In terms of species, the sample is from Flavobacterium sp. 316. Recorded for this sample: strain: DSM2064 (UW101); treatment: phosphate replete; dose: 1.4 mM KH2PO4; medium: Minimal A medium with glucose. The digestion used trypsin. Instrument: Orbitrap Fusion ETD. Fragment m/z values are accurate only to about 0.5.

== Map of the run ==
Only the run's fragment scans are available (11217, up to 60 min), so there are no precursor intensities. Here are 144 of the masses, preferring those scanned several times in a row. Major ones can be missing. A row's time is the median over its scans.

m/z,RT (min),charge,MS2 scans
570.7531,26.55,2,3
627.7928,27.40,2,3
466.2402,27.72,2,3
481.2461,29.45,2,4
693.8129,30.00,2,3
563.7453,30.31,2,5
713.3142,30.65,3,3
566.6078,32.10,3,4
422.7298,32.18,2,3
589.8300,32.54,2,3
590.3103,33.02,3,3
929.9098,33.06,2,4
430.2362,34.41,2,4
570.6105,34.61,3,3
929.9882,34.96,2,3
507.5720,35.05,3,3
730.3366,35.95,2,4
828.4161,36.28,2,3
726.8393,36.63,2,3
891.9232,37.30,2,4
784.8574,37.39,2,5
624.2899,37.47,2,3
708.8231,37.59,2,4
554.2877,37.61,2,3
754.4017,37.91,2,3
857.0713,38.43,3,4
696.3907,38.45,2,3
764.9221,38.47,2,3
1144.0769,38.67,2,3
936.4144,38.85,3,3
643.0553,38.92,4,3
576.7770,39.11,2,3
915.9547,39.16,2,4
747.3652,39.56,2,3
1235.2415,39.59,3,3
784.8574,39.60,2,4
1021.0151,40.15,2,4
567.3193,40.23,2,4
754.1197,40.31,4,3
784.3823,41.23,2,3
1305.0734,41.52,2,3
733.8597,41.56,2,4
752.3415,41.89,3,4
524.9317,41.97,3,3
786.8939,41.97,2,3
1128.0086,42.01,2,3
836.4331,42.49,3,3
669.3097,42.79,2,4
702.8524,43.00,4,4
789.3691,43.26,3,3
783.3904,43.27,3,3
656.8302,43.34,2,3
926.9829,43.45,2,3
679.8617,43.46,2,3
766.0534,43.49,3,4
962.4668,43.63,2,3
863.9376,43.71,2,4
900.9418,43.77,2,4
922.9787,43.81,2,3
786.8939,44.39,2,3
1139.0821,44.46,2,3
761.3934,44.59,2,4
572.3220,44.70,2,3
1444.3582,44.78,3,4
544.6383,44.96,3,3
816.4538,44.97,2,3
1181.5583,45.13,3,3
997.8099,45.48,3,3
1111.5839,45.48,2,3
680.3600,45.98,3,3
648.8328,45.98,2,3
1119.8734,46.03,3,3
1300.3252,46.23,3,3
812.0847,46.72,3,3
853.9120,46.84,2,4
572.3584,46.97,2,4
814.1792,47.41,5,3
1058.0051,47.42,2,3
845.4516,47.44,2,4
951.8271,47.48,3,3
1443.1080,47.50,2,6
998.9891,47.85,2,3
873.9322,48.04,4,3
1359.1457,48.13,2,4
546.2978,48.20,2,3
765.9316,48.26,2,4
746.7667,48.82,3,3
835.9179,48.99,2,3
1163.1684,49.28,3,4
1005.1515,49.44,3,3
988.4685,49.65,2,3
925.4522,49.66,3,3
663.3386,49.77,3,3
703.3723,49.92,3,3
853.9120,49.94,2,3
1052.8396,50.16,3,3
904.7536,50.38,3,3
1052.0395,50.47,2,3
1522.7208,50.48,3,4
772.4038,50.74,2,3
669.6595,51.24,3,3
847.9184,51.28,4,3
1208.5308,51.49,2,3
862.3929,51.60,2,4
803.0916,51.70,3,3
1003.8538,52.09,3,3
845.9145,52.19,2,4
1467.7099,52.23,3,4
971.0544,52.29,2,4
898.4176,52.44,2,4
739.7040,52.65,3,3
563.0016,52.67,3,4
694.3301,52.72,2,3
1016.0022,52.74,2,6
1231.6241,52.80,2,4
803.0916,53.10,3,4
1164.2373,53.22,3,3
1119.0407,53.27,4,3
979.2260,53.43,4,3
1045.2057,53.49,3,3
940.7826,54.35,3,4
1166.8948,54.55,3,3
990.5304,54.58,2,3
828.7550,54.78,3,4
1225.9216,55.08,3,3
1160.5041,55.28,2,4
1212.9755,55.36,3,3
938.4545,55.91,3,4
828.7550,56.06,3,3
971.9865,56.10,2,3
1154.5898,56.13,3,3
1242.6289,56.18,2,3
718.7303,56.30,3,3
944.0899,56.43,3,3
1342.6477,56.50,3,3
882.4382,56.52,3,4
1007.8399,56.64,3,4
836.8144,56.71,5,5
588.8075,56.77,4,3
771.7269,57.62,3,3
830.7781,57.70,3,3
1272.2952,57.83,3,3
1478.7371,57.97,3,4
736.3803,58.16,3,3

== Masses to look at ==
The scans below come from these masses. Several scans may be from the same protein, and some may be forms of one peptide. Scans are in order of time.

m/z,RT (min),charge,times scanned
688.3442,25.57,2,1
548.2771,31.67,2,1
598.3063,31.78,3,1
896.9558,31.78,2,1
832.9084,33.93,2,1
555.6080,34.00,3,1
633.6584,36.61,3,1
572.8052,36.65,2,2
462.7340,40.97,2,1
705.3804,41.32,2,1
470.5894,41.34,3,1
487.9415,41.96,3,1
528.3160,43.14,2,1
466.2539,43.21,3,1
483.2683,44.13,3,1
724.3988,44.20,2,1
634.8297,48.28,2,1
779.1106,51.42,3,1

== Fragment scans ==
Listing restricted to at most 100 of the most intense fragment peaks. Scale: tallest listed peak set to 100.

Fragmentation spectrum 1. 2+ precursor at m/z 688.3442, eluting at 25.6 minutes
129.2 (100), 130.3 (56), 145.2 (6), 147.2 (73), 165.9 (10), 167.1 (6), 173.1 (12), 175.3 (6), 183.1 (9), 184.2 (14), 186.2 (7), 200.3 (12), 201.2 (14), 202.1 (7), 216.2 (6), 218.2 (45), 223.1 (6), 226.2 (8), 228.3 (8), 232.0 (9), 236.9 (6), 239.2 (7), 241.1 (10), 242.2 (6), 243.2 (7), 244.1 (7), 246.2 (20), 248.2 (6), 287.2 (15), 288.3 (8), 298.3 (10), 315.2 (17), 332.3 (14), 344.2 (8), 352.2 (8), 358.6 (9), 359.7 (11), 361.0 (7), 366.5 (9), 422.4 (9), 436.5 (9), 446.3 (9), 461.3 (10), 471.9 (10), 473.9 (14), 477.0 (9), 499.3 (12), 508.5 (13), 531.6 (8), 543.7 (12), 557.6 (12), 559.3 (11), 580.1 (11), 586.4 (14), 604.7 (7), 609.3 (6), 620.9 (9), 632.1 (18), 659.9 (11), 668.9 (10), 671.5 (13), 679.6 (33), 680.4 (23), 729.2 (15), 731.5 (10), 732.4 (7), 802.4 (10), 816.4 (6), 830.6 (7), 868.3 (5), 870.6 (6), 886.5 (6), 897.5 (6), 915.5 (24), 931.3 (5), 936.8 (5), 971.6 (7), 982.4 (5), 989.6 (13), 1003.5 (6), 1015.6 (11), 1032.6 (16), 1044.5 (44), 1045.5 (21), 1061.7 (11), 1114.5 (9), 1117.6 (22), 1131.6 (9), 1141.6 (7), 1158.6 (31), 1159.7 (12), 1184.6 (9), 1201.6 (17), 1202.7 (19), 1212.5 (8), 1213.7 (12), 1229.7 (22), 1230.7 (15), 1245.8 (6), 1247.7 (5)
Candidate peptides:
* LSNDRVTEENAK (prob. 99%)
Source protein: Mycothiol S-conjugate amidase (mca, A0AAC9D506, Flavobacterium anhuiense)
Fragment ions:
129.2  y1-H2O
147.2  y1
173.1  a2
183.1  b2-H2O
201.2  b2
218.2  y2
287.2  a3
298.3  b3-NH3
315.2  b3
332.3  y3
461.3  y4
473.9  y8++
586.4  b5
632.1  y11++
679.6  parent-H2O++
897.5  b8-H2O
915.5  b8
1044.5  b9
1045.5  b9 M+1
1061.7  y9
1141.6  b10-NH3
1158.6  b10
1159.7  b10 M+1
1229.7  b11
1230.7  b11 M+1

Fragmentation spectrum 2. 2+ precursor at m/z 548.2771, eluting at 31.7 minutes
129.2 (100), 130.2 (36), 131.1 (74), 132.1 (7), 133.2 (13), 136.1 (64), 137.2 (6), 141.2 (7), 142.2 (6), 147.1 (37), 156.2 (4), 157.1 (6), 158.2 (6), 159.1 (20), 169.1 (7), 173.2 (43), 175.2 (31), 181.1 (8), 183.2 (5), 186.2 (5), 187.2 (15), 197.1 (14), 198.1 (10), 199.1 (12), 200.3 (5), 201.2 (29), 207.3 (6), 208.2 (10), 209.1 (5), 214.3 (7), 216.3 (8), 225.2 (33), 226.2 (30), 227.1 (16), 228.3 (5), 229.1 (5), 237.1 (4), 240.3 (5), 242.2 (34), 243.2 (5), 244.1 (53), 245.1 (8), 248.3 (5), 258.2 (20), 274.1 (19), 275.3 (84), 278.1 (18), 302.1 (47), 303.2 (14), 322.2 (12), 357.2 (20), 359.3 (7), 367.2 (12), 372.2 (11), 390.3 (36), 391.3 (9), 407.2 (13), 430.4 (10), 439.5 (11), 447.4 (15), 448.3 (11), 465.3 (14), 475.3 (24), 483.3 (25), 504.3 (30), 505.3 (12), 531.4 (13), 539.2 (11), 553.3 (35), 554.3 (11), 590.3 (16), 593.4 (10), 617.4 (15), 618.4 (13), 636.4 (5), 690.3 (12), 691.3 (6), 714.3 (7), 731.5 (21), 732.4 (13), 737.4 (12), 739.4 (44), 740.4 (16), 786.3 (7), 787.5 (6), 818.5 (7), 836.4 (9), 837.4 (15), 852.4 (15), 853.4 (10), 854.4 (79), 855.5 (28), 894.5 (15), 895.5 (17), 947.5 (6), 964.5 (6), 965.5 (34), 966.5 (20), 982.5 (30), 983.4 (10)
Candidate peptides:
* IQDWYDKK (prob. 98%)
Source protein: Keratin, type I cytoskeletal 9 (KRT9, P35527, Homo sapiens) (or a close relative), a common contaminant
Fragment ions:
129.2  y1-H2O
136.1  imm. Y
147.1  y1
159.1  imm. W
214.3  a2
225.2  b2-NH3
242.2  b2
258.2  y2-NH3
275.3  y2
357.2  b3
372.2  y3-H2O
390.3  y3
391.3  y3 M+1
539.2  parent-H2O++
553.3  y4
554.3  y4 M+1
739.4  y5
740.4  y5 M+1
836.4  y6-H2O
837.4  y6-NH3
854.4  y6
855.5  y6 M+1
964.5  y7-H2O
982.5  y7
983.4  y7 M+1

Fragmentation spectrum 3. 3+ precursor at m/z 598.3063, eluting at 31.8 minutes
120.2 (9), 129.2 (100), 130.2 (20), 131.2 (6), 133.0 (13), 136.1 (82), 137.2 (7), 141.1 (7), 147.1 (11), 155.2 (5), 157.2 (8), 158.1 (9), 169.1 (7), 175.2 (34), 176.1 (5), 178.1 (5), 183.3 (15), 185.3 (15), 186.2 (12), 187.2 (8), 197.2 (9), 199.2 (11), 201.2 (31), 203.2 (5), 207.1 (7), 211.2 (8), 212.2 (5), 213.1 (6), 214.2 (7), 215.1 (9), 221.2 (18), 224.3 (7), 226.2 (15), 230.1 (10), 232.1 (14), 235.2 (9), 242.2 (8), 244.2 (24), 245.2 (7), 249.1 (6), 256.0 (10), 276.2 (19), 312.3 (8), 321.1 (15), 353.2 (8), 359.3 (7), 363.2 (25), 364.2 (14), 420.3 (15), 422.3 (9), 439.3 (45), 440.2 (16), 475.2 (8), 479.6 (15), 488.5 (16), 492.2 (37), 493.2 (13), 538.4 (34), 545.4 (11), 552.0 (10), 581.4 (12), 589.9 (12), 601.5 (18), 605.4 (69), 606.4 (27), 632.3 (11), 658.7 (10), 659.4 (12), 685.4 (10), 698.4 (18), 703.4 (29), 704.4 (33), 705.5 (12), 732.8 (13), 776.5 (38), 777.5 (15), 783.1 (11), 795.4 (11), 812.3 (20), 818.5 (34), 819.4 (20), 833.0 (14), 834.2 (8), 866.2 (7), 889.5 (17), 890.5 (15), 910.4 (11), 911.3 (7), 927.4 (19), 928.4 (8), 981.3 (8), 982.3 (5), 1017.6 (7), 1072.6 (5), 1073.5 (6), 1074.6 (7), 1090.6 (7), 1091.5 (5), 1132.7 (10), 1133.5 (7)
Candidate peptides:
* KLC[+57.0215]C[+57.0215]VDKANVLETSR (prob. 99%)
Source protein: 3-isopropylmalate dehydrogenase (leuB, A0ABY0L8E1, Flavobacterium anhuiense)
Fragment ions:
157.2  y1-H2O
158.1  y1-NH3
175.2  y1
214.2  a2
224.3  b2-H2O
242.2  b2
244.2  y2-H2O
363.2  y3
475.2  y4-NH3
488.5  b8++
492.2  y4
493.2  y4 M+1
545.4  b9++
605.4  y5
606.4  y5 M+1
704.4  y6
705.5  y6 M+1
776.5  y13++
818.5  y7
819.4  y7 M+1
833.0  y14++
889.5  y8
1017.6  y9
1132.7  y10
1133.5  y10 M+1

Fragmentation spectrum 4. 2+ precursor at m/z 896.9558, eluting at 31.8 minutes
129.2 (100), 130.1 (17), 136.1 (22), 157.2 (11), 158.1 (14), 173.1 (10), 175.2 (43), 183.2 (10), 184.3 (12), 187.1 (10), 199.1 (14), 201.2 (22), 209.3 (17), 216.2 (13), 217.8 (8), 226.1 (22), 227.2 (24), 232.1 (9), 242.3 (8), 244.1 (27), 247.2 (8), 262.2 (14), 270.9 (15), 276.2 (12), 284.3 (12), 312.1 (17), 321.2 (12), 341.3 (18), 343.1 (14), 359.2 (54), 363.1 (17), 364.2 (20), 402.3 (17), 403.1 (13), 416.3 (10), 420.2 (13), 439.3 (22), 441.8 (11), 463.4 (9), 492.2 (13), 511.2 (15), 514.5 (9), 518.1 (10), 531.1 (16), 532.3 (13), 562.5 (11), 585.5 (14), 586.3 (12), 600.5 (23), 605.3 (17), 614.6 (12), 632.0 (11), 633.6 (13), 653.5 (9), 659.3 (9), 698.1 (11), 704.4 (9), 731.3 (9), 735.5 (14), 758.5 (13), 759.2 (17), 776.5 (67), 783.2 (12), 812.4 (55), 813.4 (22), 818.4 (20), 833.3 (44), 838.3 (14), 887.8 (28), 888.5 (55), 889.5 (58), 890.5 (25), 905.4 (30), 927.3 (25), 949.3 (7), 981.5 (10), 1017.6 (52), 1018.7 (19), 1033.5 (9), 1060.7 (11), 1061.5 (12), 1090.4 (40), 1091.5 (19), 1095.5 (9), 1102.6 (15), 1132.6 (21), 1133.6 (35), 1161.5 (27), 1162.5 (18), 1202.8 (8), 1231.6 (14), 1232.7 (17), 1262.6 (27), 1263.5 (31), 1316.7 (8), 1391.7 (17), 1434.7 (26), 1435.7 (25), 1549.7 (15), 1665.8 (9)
The same neutral mass as scan 3, in a different charge state and at about the same time. The peaks in common include scan 3's y4, y5, y6, y7, y8, y9, y10 and y14++.
Candidate peptides:
* KLC[+57.0215]C[+57.0215]VDKANVLETSR (prob. 99%)
Source protein: 3-isopropylmalate dehydrogenase (leuB, A0ABY0L8E1, Flavobacterium anhuiense)
Fragment ions:
157.2  y1-H2O
158.1  y1-NH3
175.2  y1
242.3  b2
244.1  y2-H2O
262.2  y2
363.1  y3
402.3  b3
492.2  y4
562.5  b4
605.3  y5
704.4  y6
758.5  b6-H2O
759.2  b6-NH3
776.5  b6
818.4  y7
833.3  y14++
889.5  y8
890.5  y8 M+1
1017.6  y9
1018.7  y9 M+1
1132.6  y10
1231.6  y11
1391.7  y12

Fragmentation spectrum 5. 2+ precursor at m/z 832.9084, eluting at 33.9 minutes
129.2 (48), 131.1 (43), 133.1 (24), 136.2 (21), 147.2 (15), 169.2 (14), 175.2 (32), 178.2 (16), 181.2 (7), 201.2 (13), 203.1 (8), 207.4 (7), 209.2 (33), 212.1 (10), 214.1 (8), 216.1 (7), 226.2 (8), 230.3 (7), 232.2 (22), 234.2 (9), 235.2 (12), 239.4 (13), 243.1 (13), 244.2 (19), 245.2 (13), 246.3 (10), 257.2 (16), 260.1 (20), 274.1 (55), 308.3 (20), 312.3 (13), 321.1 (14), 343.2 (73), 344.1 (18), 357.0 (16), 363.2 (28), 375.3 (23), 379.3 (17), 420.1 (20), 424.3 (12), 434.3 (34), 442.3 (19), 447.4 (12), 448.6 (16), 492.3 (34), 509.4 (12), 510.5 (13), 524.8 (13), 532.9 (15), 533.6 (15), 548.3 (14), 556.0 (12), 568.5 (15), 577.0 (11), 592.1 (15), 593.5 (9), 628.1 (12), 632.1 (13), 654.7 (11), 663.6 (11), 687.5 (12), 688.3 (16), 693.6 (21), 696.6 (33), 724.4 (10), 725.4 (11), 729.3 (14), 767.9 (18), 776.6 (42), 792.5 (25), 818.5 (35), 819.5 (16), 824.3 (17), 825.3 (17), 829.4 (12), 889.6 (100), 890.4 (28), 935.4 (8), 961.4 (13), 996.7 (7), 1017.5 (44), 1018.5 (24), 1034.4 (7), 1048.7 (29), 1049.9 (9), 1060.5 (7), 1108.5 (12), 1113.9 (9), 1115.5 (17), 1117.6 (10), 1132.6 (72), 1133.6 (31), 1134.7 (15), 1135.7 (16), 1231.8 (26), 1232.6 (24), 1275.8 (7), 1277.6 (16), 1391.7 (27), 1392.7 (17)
Relative to scan 4, this peptide measures about 128.09 Da lighter. Recurring here: that scan's y3, y4, y7, y8, y9, y10, y11 and y12. Moved by the same mass: scan 4's b3 to 274.1 (b2 here), b4 to 434.3 (b3 here).
Candidate peptides:
* LC[+57.0215]C[+57.0215]VDKANVLETSR (prob. 99%)
Source protein: 3-isopropylmalate dehydrogenase (leuB, A0ABY0L8E1, Flavobacterium anhuiense)
Fragment ions:
175.2  y1
244.2  y2-H2O
274.1  b2
363.2  y3
434.3  b3
492.3  y4
509.4  y9++
696.6  y12++
776.6  y13++
818.5  y7
819.5  y7 M+1
829.4  b7-H2O
889.6  y8
890.4  y8 M+1
961.4  b8
1017.5  y9
1018.5  y9 M+1
1060.5  b9
1132.6  y10
1133.6  y10 M+1
1231.8  y11
1232.6  y11 M+1
1391.7  y12
1392.7  y12 M+1

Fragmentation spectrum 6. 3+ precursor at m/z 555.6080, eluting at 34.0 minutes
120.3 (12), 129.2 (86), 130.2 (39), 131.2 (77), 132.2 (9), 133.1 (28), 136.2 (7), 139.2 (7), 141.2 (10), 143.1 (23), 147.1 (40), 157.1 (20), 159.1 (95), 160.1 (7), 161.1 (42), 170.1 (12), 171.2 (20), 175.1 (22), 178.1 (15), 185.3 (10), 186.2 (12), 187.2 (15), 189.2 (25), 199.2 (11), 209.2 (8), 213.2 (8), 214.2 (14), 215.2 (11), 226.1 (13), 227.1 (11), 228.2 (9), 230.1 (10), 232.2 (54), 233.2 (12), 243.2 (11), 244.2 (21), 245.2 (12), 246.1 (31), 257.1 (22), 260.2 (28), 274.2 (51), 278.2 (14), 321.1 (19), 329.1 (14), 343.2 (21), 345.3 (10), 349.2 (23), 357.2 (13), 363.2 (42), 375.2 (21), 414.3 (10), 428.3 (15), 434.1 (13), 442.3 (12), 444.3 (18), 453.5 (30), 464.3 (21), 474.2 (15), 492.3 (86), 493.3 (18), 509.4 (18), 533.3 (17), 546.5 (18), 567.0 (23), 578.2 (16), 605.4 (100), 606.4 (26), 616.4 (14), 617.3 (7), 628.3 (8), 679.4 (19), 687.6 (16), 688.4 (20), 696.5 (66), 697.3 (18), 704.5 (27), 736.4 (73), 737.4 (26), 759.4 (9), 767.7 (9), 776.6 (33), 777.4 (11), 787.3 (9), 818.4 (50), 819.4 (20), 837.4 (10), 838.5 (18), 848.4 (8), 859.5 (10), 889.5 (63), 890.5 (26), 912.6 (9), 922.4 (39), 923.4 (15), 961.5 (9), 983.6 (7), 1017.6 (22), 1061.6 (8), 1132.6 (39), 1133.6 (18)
Same neutral mass as scan 5, in a different charge state and at about the same time. Shared peaks include that scan's y4, y7, y8, y9, y9++, y10, y12++ and y13++.
Candidate peptides:
* LC[+57.0215]C[+57.0215]VDKANVLETSR (prob. 99%)
Source protein: 3-isopropylmalate dehydrogenase (leuB, A0ABY0L8E1, Flavobacterium anhuiense)
Fragment ions:
157.1  y1-H2O
175.1  y1
244.2  y2-H2O
246.1  a2
274.2  b2
345.3  y3-H2O
363.2  y3
474.2  y4-H2O
492.3  y4
493.3  y4 M+1
509.4  y9++
533.3  b4
567.0  y10++
605.4  y5
606.4  y5 M+1
616.4  y11++
696.5  y12++
704.5  y6
776.6  y13++
818.4  y7
819.4  y7 M+1
889.5  y8
890.5  y8 M+1
961.5  b8
1017.6  y9
1132.6  y10
1133.6  y10 M+1

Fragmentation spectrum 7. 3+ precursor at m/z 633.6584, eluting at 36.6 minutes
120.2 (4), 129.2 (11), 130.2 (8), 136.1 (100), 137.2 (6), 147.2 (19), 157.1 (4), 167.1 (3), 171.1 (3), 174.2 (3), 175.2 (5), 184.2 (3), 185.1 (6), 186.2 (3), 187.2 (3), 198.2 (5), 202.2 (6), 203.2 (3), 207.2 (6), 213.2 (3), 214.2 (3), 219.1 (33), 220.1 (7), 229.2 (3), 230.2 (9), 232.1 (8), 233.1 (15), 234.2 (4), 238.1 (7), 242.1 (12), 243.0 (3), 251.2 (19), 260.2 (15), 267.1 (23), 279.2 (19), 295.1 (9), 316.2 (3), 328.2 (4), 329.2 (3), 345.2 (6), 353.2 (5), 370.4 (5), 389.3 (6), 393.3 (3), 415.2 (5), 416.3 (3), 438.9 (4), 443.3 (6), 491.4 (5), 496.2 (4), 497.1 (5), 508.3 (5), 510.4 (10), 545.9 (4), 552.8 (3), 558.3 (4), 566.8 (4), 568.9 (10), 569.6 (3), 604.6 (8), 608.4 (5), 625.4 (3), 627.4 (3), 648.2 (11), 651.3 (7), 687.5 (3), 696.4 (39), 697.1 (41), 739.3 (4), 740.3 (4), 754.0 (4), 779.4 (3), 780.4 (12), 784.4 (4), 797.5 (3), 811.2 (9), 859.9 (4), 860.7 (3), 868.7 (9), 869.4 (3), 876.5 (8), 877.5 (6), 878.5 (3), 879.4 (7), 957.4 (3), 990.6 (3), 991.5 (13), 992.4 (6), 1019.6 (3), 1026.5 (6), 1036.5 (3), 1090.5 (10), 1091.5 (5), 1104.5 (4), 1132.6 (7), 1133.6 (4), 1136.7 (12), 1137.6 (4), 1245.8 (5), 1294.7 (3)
Candidate peptides:
* YDNDPSAPVRPEQGLLK (prob. 99%)
Source protein: 3-isopropylmalate dehydrogenase (leuB, A0ABY0L8E1, Flavobacterium anhuiense)
Fragment ions:
129.2  y1-H2O
136.1  imm. Y
147.2  y1
242.1  y2-H2O
251.2  a2
260.2  y2
279.2  b2
508.3  b4
568.9  y10++
648.2  y12++
696.4  y13++
754.0  y14++
784.4  y7
811.2  y15++
868.7  y16++
1136.7  y10
1137.6  y10 M+1
1294.7  y12

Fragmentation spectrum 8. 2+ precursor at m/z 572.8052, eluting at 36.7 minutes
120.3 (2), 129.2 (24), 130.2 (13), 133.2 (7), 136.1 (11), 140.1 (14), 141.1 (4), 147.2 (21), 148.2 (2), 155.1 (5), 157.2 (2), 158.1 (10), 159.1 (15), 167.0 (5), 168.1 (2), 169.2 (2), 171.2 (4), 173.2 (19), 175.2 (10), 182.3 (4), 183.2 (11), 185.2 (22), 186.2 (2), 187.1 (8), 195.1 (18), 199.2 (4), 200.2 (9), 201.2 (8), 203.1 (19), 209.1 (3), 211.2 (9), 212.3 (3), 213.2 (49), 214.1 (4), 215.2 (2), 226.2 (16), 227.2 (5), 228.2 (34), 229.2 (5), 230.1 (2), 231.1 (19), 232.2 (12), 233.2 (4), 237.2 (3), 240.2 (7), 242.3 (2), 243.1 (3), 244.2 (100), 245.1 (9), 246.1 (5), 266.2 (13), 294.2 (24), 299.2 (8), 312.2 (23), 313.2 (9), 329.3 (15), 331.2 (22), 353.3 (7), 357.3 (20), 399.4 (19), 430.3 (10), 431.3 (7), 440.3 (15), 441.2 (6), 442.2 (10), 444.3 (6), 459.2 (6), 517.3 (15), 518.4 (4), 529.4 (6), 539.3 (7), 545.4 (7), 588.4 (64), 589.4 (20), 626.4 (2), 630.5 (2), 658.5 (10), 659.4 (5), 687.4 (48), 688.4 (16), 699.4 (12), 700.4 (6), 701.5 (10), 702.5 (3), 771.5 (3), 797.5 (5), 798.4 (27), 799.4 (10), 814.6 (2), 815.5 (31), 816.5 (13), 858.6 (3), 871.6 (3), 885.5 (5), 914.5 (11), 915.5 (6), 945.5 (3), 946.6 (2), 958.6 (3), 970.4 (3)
Candidate peptides:
* ETVQVAC[+57.0215]LPK (prob. 99%)
Source protein: Endoribonuclease L-PSP (NU08_0530, A0A444W5L2, Flavobacterium anhuiense)
Fragment ions:
129.2  y1-H2O
147.2  y1
203.1  a2
213.2  b2-H2O
226.2  y2-H2O
231.1  b2
244.2  y2
312.2  b3-H2O
357.3  y3
430.3  a4
440.3  b4-H2O
517.3  y4
518.4  y4 M+1
539.3  b5-H2O
588.4  y5
589.4  y5 M+1
687.4  y6
688.4  y6 M+1
797.5  y7-H2O
798.4  y7-NH3
799.4  y7-NH3 M+1
815.5  y7
816.5  y7 M+1
914.5  y8
915.5  y8 M+1

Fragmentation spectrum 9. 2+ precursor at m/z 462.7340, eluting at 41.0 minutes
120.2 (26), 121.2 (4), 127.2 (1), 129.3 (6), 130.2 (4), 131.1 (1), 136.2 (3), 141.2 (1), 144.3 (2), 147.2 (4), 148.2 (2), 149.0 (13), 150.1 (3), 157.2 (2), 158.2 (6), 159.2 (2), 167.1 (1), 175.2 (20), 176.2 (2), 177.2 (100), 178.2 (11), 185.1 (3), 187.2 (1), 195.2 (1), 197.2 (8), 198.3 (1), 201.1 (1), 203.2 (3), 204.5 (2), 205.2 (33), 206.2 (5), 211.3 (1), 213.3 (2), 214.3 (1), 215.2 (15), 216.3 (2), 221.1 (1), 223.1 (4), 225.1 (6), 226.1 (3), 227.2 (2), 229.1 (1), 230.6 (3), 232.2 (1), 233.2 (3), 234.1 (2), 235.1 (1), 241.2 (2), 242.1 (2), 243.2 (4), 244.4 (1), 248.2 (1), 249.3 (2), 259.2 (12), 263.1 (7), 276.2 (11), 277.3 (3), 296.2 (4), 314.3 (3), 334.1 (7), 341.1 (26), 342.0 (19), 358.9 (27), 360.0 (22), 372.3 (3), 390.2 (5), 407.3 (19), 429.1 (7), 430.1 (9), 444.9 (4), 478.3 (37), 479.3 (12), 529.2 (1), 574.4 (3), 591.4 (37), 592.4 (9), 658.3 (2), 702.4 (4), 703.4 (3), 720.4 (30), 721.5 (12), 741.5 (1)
Candidate peptides:
* GFELAMTR (prob. 99%)
Source protein: 3-isopropylmalate dehydrogenase (leuB, A0ABY0L8E1, Flavobacterium anhuiense)
Fragment ions:
120.2  imm. F
157.2  y1-H2O
158.2  y1-NH3
175.2  y1
177.2  a2
205.2  b2
259.2  y2-NH3
276.2  y2
296.2  y5++
334.1  b3
390.2  y3-NH3
407.3  y3
478.3  y4
479.3  y4 M+1
574.4  y5-NH3
591.4  y5
592.4  y5 M+1
702.4  y6-H2O
720.4  y6
721.5  y6 M+1

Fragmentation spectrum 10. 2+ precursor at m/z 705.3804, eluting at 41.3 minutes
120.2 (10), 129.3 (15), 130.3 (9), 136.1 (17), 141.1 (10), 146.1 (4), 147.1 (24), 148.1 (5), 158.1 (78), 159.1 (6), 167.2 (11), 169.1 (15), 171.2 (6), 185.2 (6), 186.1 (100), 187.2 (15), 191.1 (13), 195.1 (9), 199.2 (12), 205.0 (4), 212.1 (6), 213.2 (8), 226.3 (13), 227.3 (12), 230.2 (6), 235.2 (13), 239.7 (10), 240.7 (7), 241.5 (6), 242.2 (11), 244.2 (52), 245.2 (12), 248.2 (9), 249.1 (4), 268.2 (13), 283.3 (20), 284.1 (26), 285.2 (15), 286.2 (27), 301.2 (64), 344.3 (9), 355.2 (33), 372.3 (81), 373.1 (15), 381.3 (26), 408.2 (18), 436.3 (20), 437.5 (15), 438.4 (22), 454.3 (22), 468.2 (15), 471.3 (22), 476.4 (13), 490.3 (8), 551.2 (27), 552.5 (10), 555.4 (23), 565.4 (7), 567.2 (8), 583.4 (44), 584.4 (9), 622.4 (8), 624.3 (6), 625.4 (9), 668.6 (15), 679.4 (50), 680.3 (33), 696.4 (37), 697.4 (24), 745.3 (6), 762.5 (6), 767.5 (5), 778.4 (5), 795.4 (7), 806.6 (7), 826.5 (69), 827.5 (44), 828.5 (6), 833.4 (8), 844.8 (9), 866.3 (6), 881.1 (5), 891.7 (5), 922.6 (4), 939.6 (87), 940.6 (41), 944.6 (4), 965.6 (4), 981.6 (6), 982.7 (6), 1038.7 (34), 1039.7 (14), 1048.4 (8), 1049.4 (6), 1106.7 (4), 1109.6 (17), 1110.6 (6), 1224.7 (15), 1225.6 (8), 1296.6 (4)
Candidate peptides:
* NADAVLFGAIGHPK (prob. 99%)
Source protein: 3-isopropylmalate dehydrogenase (leuB, A0ABY0L8E1, Flavobacterium anhuiense)
Fragment ions:
120.2  imm. F
147.1  y1
158.1  a2
169.1  b2-NH3
186.1  b2
244.2  y2
284.1  b3-NH3
301.2  b3
355.2  b4-NH3
372.3  b4
373.1  b4 M+1
381.3  y3
438.4  y4
454.3  b5-NH3
471.3  b5
555.4  y11++
567.2  b6-NH3
622.4  y6
679.4  y7
696.4  parent-H2O++
826.5  y8
827.5  y8 M+1
922.6  y9-NH3
939.6  y9
940.6  y9 M+1
944.6  a10
1038.7  y10
1039.7  y10 M+1
1109.6  y11
1110.6  y11 M+1
1224.7  y12
1225.6  y12 M+1

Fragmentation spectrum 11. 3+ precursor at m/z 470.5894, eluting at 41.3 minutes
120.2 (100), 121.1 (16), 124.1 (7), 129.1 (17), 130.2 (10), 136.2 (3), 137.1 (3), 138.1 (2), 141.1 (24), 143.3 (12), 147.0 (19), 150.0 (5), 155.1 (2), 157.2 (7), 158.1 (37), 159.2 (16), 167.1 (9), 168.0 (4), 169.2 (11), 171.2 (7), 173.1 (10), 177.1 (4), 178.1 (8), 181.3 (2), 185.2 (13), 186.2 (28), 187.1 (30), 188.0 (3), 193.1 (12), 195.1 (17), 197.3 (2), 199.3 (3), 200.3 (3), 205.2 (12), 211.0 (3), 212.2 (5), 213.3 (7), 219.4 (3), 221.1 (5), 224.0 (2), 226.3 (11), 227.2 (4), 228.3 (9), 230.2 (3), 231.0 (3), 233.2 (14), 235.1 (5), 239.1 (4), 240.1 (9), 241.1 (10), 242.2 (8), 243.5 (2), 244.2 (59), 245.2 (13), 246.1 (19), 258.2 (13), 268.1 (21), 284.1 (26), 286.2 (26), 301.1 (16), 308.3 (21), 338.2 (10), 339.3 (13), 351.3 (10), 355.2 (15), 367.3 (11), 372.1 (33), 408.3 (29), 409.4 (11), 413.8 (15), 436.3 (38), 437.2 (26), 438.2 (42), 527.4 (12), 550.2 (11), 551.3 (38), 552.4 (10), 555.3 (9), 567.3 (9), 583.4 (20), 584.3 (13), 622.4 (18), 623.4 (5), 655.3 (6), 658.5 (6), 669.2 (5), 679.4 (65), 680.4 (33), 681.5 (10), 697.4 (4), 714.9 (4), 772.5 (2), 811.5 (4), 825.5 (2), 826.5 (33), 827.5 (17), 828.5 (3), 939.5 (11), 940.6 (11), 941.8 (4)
Same neutral mass as scan 10, at another charge and at about the same time. Shared peaks include that scan's y1, y2, y4, y6, y7, y8, y9 and y11++.
Candidate peptides:
* NADAVLFGAIGHPK (prob. 99%)
Source protein: 3-isopropylmalate dehydrogenase (leuB, A0ABY0L8E1, Flavobacterium anhuiense)
Fragment ions:
120.2  imm. F
129.1  y1-H2O
147.0  y1
158.1  a2
244.2  y2
284.1  b3-NH3
301.1  b3
372.1  b4
413.8  y8++
438.2  y4
551.3  y5
552.4  y5 M+1
555.3  y11++
622.4  y6
679.4  y7
680.4  y7 M+1
826.5  y8
827.5  y8 M+1
939.5  y9

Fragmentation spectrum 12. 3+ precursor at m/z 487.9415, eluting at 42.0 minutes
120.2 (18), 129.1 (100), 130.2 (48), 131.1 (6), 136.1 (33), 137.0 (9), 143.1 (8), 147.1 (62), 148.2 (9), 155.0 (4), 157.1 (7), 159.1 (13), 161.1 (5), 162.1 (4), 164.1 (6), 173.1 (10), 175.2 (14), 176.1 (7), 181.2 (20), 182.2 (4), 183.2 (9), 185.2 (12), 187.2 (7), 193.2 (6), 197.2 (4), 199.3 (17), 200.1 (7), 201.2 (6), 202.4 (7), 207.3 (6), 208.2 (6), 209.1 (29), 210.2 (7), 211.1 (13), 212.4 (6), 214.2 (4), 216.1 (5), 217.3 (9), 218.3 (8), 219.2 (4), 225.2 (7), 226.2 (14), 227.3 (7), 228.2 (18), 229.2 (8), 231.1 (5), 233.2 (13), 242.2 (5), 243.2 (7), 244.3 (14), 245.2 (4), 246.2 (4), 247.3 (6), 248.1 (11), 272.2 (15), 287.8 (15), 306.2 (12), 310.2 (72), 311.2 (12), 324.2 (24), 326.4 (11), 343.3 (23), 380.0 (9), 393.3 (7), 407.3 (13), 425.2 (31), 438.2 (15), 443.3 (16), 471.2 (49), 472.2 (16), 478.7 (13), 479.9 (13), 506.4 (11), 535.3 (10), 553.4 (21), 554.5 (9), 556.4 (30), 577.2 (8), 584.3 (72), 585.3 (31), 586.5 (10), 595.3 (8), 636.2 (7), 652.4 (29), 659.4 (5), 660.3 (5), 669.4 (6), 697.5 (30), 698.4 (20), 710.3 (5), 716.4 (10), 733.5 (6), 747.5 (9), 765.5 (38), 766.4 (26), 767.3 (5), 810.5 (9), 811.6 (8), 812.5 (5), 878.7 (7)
Candidate peptides:
* HADFLILVKDYK (prob. 99%)
Source protein: TPR repeat-containing protein (NU08_1493, A0A444VZX4, Flavobacterium anhuiense)
Fragment ions:
120.2  imm. F
129.1  y1-H2O
136.1  imm. Y
147.1  y1
181.2  a2
209.1  b2
306.2  b3-H2O
310.2  y2
324.2  b3
407.3  y3-H2O
425.2  y3
443.3  a4
471.2  b4
472.2  b4 M+1
535.3  y4-H2O
553.4  y4
554.5  y4 M+1
584.3  b5
585.3  b5 M+1
652.4  y5
697.5  b6
765.5  y6
810.5  b7
878.7  y7

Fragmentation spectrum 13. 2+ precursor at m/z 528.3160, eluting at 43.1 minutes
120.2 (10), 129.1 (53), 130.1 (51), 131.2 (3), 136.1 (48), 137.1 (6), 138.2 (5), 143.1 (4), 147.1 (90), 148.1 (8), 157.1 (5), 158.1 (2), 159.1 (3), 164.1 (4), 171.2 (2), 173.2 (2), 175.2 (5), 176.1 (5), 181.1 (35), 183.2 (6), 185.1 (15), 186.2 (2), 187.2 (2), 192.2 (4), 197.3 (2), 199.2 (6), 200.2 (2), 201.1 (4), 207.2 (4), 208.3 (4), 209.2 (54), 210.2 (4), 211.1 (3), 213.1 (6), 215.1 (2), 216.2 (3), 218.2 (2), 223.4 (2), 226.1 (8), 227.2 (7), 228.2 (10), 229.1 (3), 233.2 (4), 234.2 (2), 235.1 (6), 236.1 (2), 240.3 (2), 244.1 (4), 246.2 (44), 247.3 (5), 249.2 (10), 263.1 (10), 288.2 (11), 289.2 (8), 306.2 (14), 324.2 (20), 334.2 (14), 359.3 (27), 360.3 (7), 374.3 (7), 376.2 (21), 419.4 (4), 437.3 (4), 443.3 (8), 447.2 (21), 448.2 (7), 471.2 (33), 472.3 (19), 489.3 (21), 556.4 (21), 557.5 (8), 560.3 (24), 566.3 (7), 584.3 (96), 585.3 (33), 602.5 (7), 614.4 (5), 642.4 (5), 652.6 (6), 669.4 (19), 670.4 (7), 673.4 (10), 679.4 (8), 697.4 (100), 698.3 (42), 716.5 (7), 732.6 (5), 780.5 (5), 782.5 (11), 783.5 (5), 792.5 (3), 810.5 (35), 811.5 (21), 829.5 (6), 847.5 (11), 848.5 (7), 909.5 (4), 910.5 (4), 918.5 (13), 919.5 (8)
Against scan 12, the neutral mass is about 406.19 Da lighter. The peaks in common include that scan's b2, b3, b4, b5, b6, b7 and y1. Moved by the same mass: scan 12's y5 to 246.2 (y2 here), y6 to 359.3 (y3 here).
Candidate peptides:
* HADFLILVK (prob. 99%)
Source protein: TPR repeat-containing protein (NU08_1493, A0A444VZX4, Flavobacterium anhuiense)
Fragment ions:
120.2  imm. F
129.1  y1-H2O
147.1  y1
181.1  a2
209.2  b2
228.2  y2-H2O
246.2  y2
306.2  b3-H2O
324.2  b3
359.3  y3
360.3  y3 M+1
443.3  a4
471.2  b4
566.3  b5-H2O
584.3  b5
669.4  a6
679.4  b6-H2O
697.4  b6
698.3  b6 M+1
732.6  y6
782.5  a7
792.5  b7-H2O
810.5  b7
811.5  b7 M+1
829.5  y7-H2O
847.5  y7
848.5  y7 M+1
909.5  b8
918.5  y8
919.5  y8 M+1

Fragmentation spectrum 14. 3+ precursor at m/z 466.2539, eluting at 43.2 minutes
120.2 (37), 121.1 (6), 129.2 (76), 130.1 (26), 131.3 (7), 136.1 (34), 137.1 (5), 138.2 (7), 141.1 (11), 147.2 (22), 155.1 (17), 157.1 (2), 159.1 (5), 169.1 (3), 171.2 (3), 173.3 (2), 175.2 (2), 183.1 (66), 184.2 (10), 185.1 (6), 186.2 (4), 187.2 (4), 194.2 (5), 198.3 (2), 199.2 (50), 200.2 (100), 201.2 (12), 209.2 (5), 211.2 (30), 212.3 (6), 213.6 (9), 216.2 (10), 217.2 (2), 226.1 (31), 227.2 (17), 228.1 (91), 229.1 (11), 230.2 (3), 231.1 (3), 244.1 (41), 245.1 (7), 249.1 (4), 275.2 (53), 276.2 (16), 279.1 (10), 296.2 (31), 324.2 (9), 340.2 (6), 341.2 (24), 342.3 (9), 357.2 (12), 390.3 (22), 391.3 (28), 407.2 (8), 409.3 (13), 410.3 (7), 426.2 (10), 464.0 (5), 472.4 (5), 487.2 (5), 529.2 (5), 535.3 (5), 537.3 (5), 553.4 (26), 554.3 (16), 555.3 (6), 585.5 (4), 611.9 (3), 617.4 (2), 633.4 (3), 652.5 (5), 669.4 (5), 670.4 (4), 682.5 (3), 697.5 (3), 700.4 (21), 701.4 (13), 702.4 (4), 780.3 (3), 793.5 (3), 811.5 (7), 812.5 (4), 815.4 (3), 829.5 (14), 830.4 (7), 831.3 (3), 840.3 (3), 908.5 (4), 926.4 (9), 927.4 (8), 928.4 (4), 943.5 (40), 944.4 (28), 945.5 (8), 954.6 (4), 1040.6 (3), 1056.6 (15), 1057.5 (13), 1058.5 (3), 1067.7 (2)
Candidate peptides:
* LNLINEFYDKK (prob. 99%)
Source protein: Putative secreted protein (NU08_4212, A0A444VTL4, Flavobacterium anhuiense)
Fragment ions:
120.2  imm. F
129.2  y1-H2O
136.1  imm. Y
147.2  y1
200.2  a2
211.2  b2-NH3
228.1  b2
275.2  y2
324.2  b3-NH3
341.2  b3
390.3  y3
472.4  y7++
535.3  y4-H2O
553.4  y4
585.5  y9++
697.5  b6
700.4  y5
829.5  y6
830.4  y6 M+1
926.4  y7-NH3
943.5  y7
944.4  y7 M+1
1056.6  y8
1057.5  y8 M+1

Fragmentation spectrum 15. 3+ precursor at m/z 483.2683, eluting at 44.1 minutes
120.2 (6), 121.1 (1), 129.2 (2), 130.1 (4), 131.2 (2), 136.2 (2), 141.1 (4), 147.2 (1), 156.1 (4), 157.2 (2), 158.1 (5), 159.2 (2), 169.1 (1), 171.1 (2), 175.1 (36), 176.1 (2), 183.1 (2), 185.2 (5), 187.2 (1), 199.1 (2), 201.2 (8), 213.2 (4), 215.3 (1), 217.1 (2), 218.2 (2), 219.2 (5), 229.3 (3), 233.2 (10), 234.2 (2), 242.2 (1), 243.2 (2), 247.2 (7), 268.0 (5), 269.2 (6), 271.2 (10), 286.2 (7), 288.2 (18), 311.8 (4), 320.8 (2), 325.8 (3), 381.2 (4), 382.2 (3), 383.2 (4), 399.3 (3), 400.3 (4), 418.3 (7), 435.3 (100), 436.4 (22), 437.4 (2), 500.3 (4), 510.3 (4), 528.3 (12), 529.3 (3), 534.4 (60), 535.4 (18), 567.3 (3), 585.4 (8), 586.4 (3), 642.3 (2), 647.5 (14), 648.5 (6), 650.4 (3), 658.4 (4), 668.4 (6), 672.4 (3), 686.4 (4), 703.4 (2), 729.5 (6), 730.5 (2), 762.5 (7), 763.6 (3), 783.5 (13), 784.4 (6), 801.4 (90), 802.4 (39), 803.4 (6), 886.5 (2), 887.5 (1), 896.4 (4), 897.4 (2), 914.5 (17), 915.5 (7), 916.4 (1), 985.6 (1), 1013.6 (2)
Candidate peptides:
* ERIEGTDLVFLR (prob. 99%)
Source protein: 3-isopropylmalate dehydrogenase (leuB, A0ABY0L8E1, Flavobacterium anhuiense)
Fragment ions:
120.2  imm. F
158.1  y1-NH3
175.1  y1
269.2  b2-NH3
271.2  y2-NH3
286.2  b2
288.2  y2
381.2  b3-H2O
399.3  b3
418.3  y3-NH3
435.3  y3
436.4  y3 M+1
500.3  a4
510.3  b4-H2O
528.3  b4
529.3  b4 M+1
534.4  y4
535.4  y4 M+1
567.3  b5-H2O
585.4  b5
586.4  b5 M+1
647.5  y5
648.5  y5 M+1
668.4  b6-H2O
686.4  b6
762.5  y6
763.6  y6 M+1
783.5  b7-H2O
801.4  b7
802.4  b7 M+1
914.5  b8
915.5  b8 M+1
1013.6  b9

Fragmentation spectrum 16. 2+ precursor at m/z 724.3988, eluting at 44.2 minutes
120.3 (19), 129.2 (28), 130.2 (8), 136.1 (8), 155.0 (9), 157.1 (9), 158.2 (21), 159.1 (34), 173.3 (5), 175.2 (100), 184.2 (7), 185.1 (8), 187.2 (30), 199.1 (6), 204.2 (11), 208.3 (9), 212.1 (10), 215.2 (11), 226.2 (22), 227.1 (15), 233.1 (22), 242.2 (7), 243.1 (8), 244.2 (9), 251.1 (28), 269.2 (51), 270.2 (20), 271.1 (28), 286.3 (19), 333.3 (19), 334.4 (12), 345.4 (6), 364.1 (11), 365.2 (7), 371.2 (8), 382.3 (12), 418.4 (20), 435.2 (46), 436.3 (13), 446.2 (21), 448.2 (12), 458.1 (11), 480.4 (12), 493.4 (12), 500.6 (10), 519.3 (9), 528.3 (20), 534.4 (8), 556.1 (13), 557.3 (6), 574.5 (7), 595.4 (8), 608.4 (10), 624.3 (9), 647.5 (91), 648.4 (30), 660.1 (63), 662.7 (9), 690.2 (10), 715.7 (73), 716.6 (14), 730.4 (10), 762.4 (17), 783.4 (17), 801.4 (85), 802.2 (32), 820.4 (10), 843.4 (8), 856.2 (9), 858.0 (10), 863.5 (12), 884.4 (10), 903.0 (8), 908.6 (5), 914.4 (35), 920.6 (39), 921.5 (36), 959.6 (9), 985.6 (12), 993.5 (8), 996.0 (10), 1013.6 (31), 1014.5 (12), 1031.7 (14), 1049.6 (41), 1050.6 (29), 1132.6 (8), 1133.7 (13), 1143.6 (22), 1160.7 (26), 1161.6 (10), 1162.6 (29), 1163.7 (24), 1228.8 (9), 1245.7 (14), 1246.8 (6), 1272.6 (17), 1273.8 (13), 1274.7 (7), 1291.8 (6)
The same neutral mass as scan 15, at another charge and at about the same time. The peaks in common include that scan's b7, b8, b9, y1, y3, y4, y5 and y6.
Candidate peptides:
* ERIEGTDLVFLR (prob. 99%)
Source protein: 3-isopropylmalate dehydrogenase (leuB, A0ABY0L8E1, Flavobacterium anhuiense)
Fragment ions:
120.3  imm. F
157.1  y1-H2O
158.2  y1-NH3
175.2  y1
269.2  b2-NH3
286.3  b2
371.2  a3
418.4  y3-NH3
435.2  y3
436.3  y3 M+1
528.3  b4
534.4  y4
647.5  y5
648.4  y5 M+1
660.1  y11++
715.7  parent-H2O++
762.4  y6
783.4  b7-H2O
801.4  b7
802.2  b7 M+1
863.5  y7
914.4  b8
920.6  y8
1013.6  b9
1014.5  b9 M+1
1049.6  y9
1050.6  y9 M+1
1143.6  b10-NH3
1160.7  b10
1161.6  b10 M+1
1162.6  y10
1163.7  y10 M+1

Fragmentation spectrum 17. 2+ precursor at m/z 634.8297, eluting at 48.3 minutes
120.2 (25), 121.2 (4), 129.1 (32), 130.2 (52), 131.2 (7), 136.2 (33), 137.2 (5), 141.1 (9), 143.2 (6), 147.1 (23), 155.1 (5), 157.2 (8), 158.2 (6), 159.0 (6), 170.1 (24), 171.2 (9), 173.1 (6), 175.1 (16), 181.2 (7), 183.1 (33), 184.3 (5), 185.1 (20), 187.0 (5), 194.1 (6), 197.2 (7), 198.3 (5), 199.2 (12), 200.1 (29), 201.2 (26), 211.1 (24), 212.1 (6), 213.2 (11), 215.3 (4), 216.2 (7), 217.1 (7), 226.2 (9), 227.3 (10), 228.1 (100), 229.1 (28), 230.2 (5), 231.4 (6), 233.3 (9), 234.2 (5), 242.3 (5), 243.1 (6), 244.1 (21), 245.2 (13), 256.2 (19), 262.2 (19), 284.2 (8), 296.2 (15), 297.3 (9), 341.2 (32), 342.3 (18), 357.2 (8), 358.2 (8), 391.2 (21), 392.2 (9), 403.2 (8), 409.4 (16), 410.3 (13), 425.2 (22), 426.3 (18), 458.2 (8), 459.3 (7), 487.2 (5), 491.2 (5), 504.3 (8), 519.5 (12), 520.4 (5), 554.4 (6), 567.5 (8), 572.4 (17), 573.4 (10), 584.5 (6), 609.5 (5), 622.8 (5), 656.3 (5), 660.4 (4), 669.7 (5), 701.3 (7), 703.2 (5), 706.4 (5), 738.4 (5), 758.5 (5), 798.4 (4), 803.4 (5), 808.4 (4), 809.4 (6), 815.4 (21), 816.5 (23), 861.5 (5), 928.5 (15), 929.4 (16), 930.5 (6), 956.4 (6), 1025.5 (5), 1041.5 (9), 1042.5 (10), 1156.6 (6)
Relative to scan 14, the neutral mass is about 128.10 Da lighter. The peaks in common include that scan's b2, b3 and y1. Moved by the same mass: scan 14's y3 to 262.2 (y2 here), y4 to 425.2 (y3 here), y5 to 572.4 (y4 here), y6 to 701.3 (y5 here), y7 to 815.4 (y6 here).
Candidate peptides:
* LNLINEFYDK (prob. 99%)
Source protein: Putative secreted protein (NU08_4212, A0A444VTL4, Flavobacterium anhuiense)
Fragment ions:
120.2  imm. F
129.1  y1-H2O
130.2  y1-NH3
136.2  imm. Y
147.1  y1
200.1  a2
211.1  b2-NH3
228.1  b2
244.1  y2-H2O
262.2  y2
341.2  b3
425.2  y3
554.4  y4-H2O
572.4  y4
701.3  y5
798.4  y6-NH3
815.4  y6
816.5  a7
928.5  y7
1041.5  y8

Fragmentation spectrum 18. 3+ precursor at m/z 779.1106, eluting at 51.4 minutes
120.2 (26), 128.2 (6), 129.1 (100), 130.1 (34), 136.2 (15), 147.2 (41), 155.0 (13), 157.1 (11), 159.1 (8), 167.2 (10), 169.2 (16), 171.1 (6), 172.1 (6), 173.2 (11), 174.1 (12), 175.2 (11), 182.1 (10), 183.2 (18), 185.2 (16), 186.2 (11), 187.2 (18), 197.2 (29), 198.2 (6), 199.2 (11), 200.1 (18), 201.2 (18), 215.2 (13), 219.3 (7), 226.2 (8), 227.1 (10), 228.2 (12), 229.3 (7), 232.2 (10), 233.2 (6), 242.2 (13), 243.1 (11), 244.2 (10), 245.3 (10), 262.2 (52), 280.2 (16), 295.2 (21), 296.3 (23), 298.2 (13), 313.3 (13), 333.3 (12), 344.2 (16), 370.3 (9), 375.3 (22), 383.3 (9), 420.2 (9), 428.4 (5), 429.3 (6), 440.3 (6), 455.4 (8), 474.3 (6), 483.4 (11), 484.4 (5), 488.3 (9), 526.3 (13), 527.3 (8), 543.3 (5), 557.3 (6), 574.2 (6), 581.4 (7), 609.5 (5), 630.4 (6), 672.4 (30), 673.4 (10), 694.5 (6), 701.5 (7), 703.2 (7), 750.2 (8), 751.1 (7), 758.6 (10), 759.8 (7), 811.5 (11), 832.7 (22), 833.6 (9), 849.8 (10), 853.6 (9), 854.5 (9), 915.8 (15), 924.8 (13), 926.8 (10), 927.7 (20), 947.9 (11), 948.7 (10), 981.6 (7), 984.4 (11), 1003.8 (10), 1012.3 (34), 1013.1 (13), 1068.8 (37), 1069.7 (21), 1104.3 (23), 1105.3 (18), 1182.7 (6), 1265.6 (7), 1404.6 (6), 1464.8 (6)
Candidate peptides:
* KALGLFANVRPTFTFPSLLDK (prob. 99%)
Source protein: 3-isopropylmalate dehydrogenase (leuB, A0ABY0L8E1, Flavobacterium anhuiense)
Fragment ions:
120.2  imm. F
129.1  y1-H2O
147.2  y1
157.1  b3++
172.1  a2
182.1  b2-H2O
183.2  b2-NH3
200.1  b2
242.2  b5++
262.2  y2
295.2  b3-H2O
296.3  b3-NH3
313.3  b3
370.3  b4
375.3  y3
455.4  a5
483.4  b5
488.3  y4
557.3  y5-H2O
630.4  b6
672.4  y6
673.4  y6 M+1
701.5  b7
832.7  b15++
853.6  y15++
924.8  b17++
1012.3  y18++
1068.8  y19++
1104.3  y20++
1265.6  y11

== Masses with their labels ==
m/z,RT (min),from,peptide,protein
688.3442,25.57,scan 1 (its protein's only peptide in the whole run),LSNDRVTEENAK,mca (rests on one peptide)
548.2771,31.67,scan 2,IQDWYDKK,"KRT9 of Homo sapiens (or a close relative), a contaminant"
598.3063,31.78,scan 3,KLC[+57.0215]C[+57.0215]VDKANVLETSR,leuB
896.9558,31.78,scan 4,KLC[+57.0215]C[+57.0215]VDKANVLETSR,leuB
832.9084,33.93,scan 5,LC[+57.0215]C[+57.0215]VDKANVLETSR,leuB
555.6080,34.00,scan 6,LC[+57.0215]C[+57.0215]VDKANVLETSR,leuB
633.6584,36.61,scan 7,YDNDPSAPVRPEQGLLK,leuB
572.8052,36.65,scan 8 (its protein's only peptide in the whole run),ETVQVAC[+57.0215]LPK,Endoribonuclease L-PSP (A0A444W5L2) (rests on one peptide)
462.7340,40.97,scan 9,GFELAMTR,leuB
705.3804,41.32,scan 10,NADAVLFGAIGHPK,leuB
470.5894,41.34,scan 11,NADAVLFGAIGHPK,leuB
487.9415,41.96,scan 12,HADFLILVKDYK,TPR repeat-containing protein (A0A444VZX4)
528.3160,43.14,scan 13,HADFLILVK,TPR repeat-containing protein (A0A444VZX4)
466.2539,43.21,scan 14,LNLINEFYDKK,Putative secreted protein (A0A444VTL4)
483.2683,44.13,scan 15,ERIEGTDLVFLR,leuB
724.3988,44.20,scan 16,ERIEGTDLVFLR,leuB
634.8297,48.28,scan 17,LNLINEFYDK,Putative secreted protein (A0A444VTL4)
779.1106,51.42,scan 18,KALGLFANVRPTFTFPSLLDK,leuB

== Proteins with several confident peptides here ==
- Scans 3, 4, 5, 6, 7, 9, 10, 11, 15, 16 and 18: 7 peptides of 3-isopropylmalate dehydrogenase (leuB, A0ABY0L8E1, Flavobacterium anhuiense). These scans cover residues 65-95, 98-118, 124-135, 173-180 and 183-197 of its 351 residues.
- Scans 12 and 13: 2 peptides of TPR repeat-containing protein (NU08_1493, A0A444VZX4, Flavobacterium anhuiense). These scans cover residues 275-286 of its 555 residues.
- Scans 14 and 17: 2 peptides of Putative secreted protein (NU08_4212, A0A444VTL4, Flavobacterium anhuiense). These scans cover residues 509-519 of its 732 residues.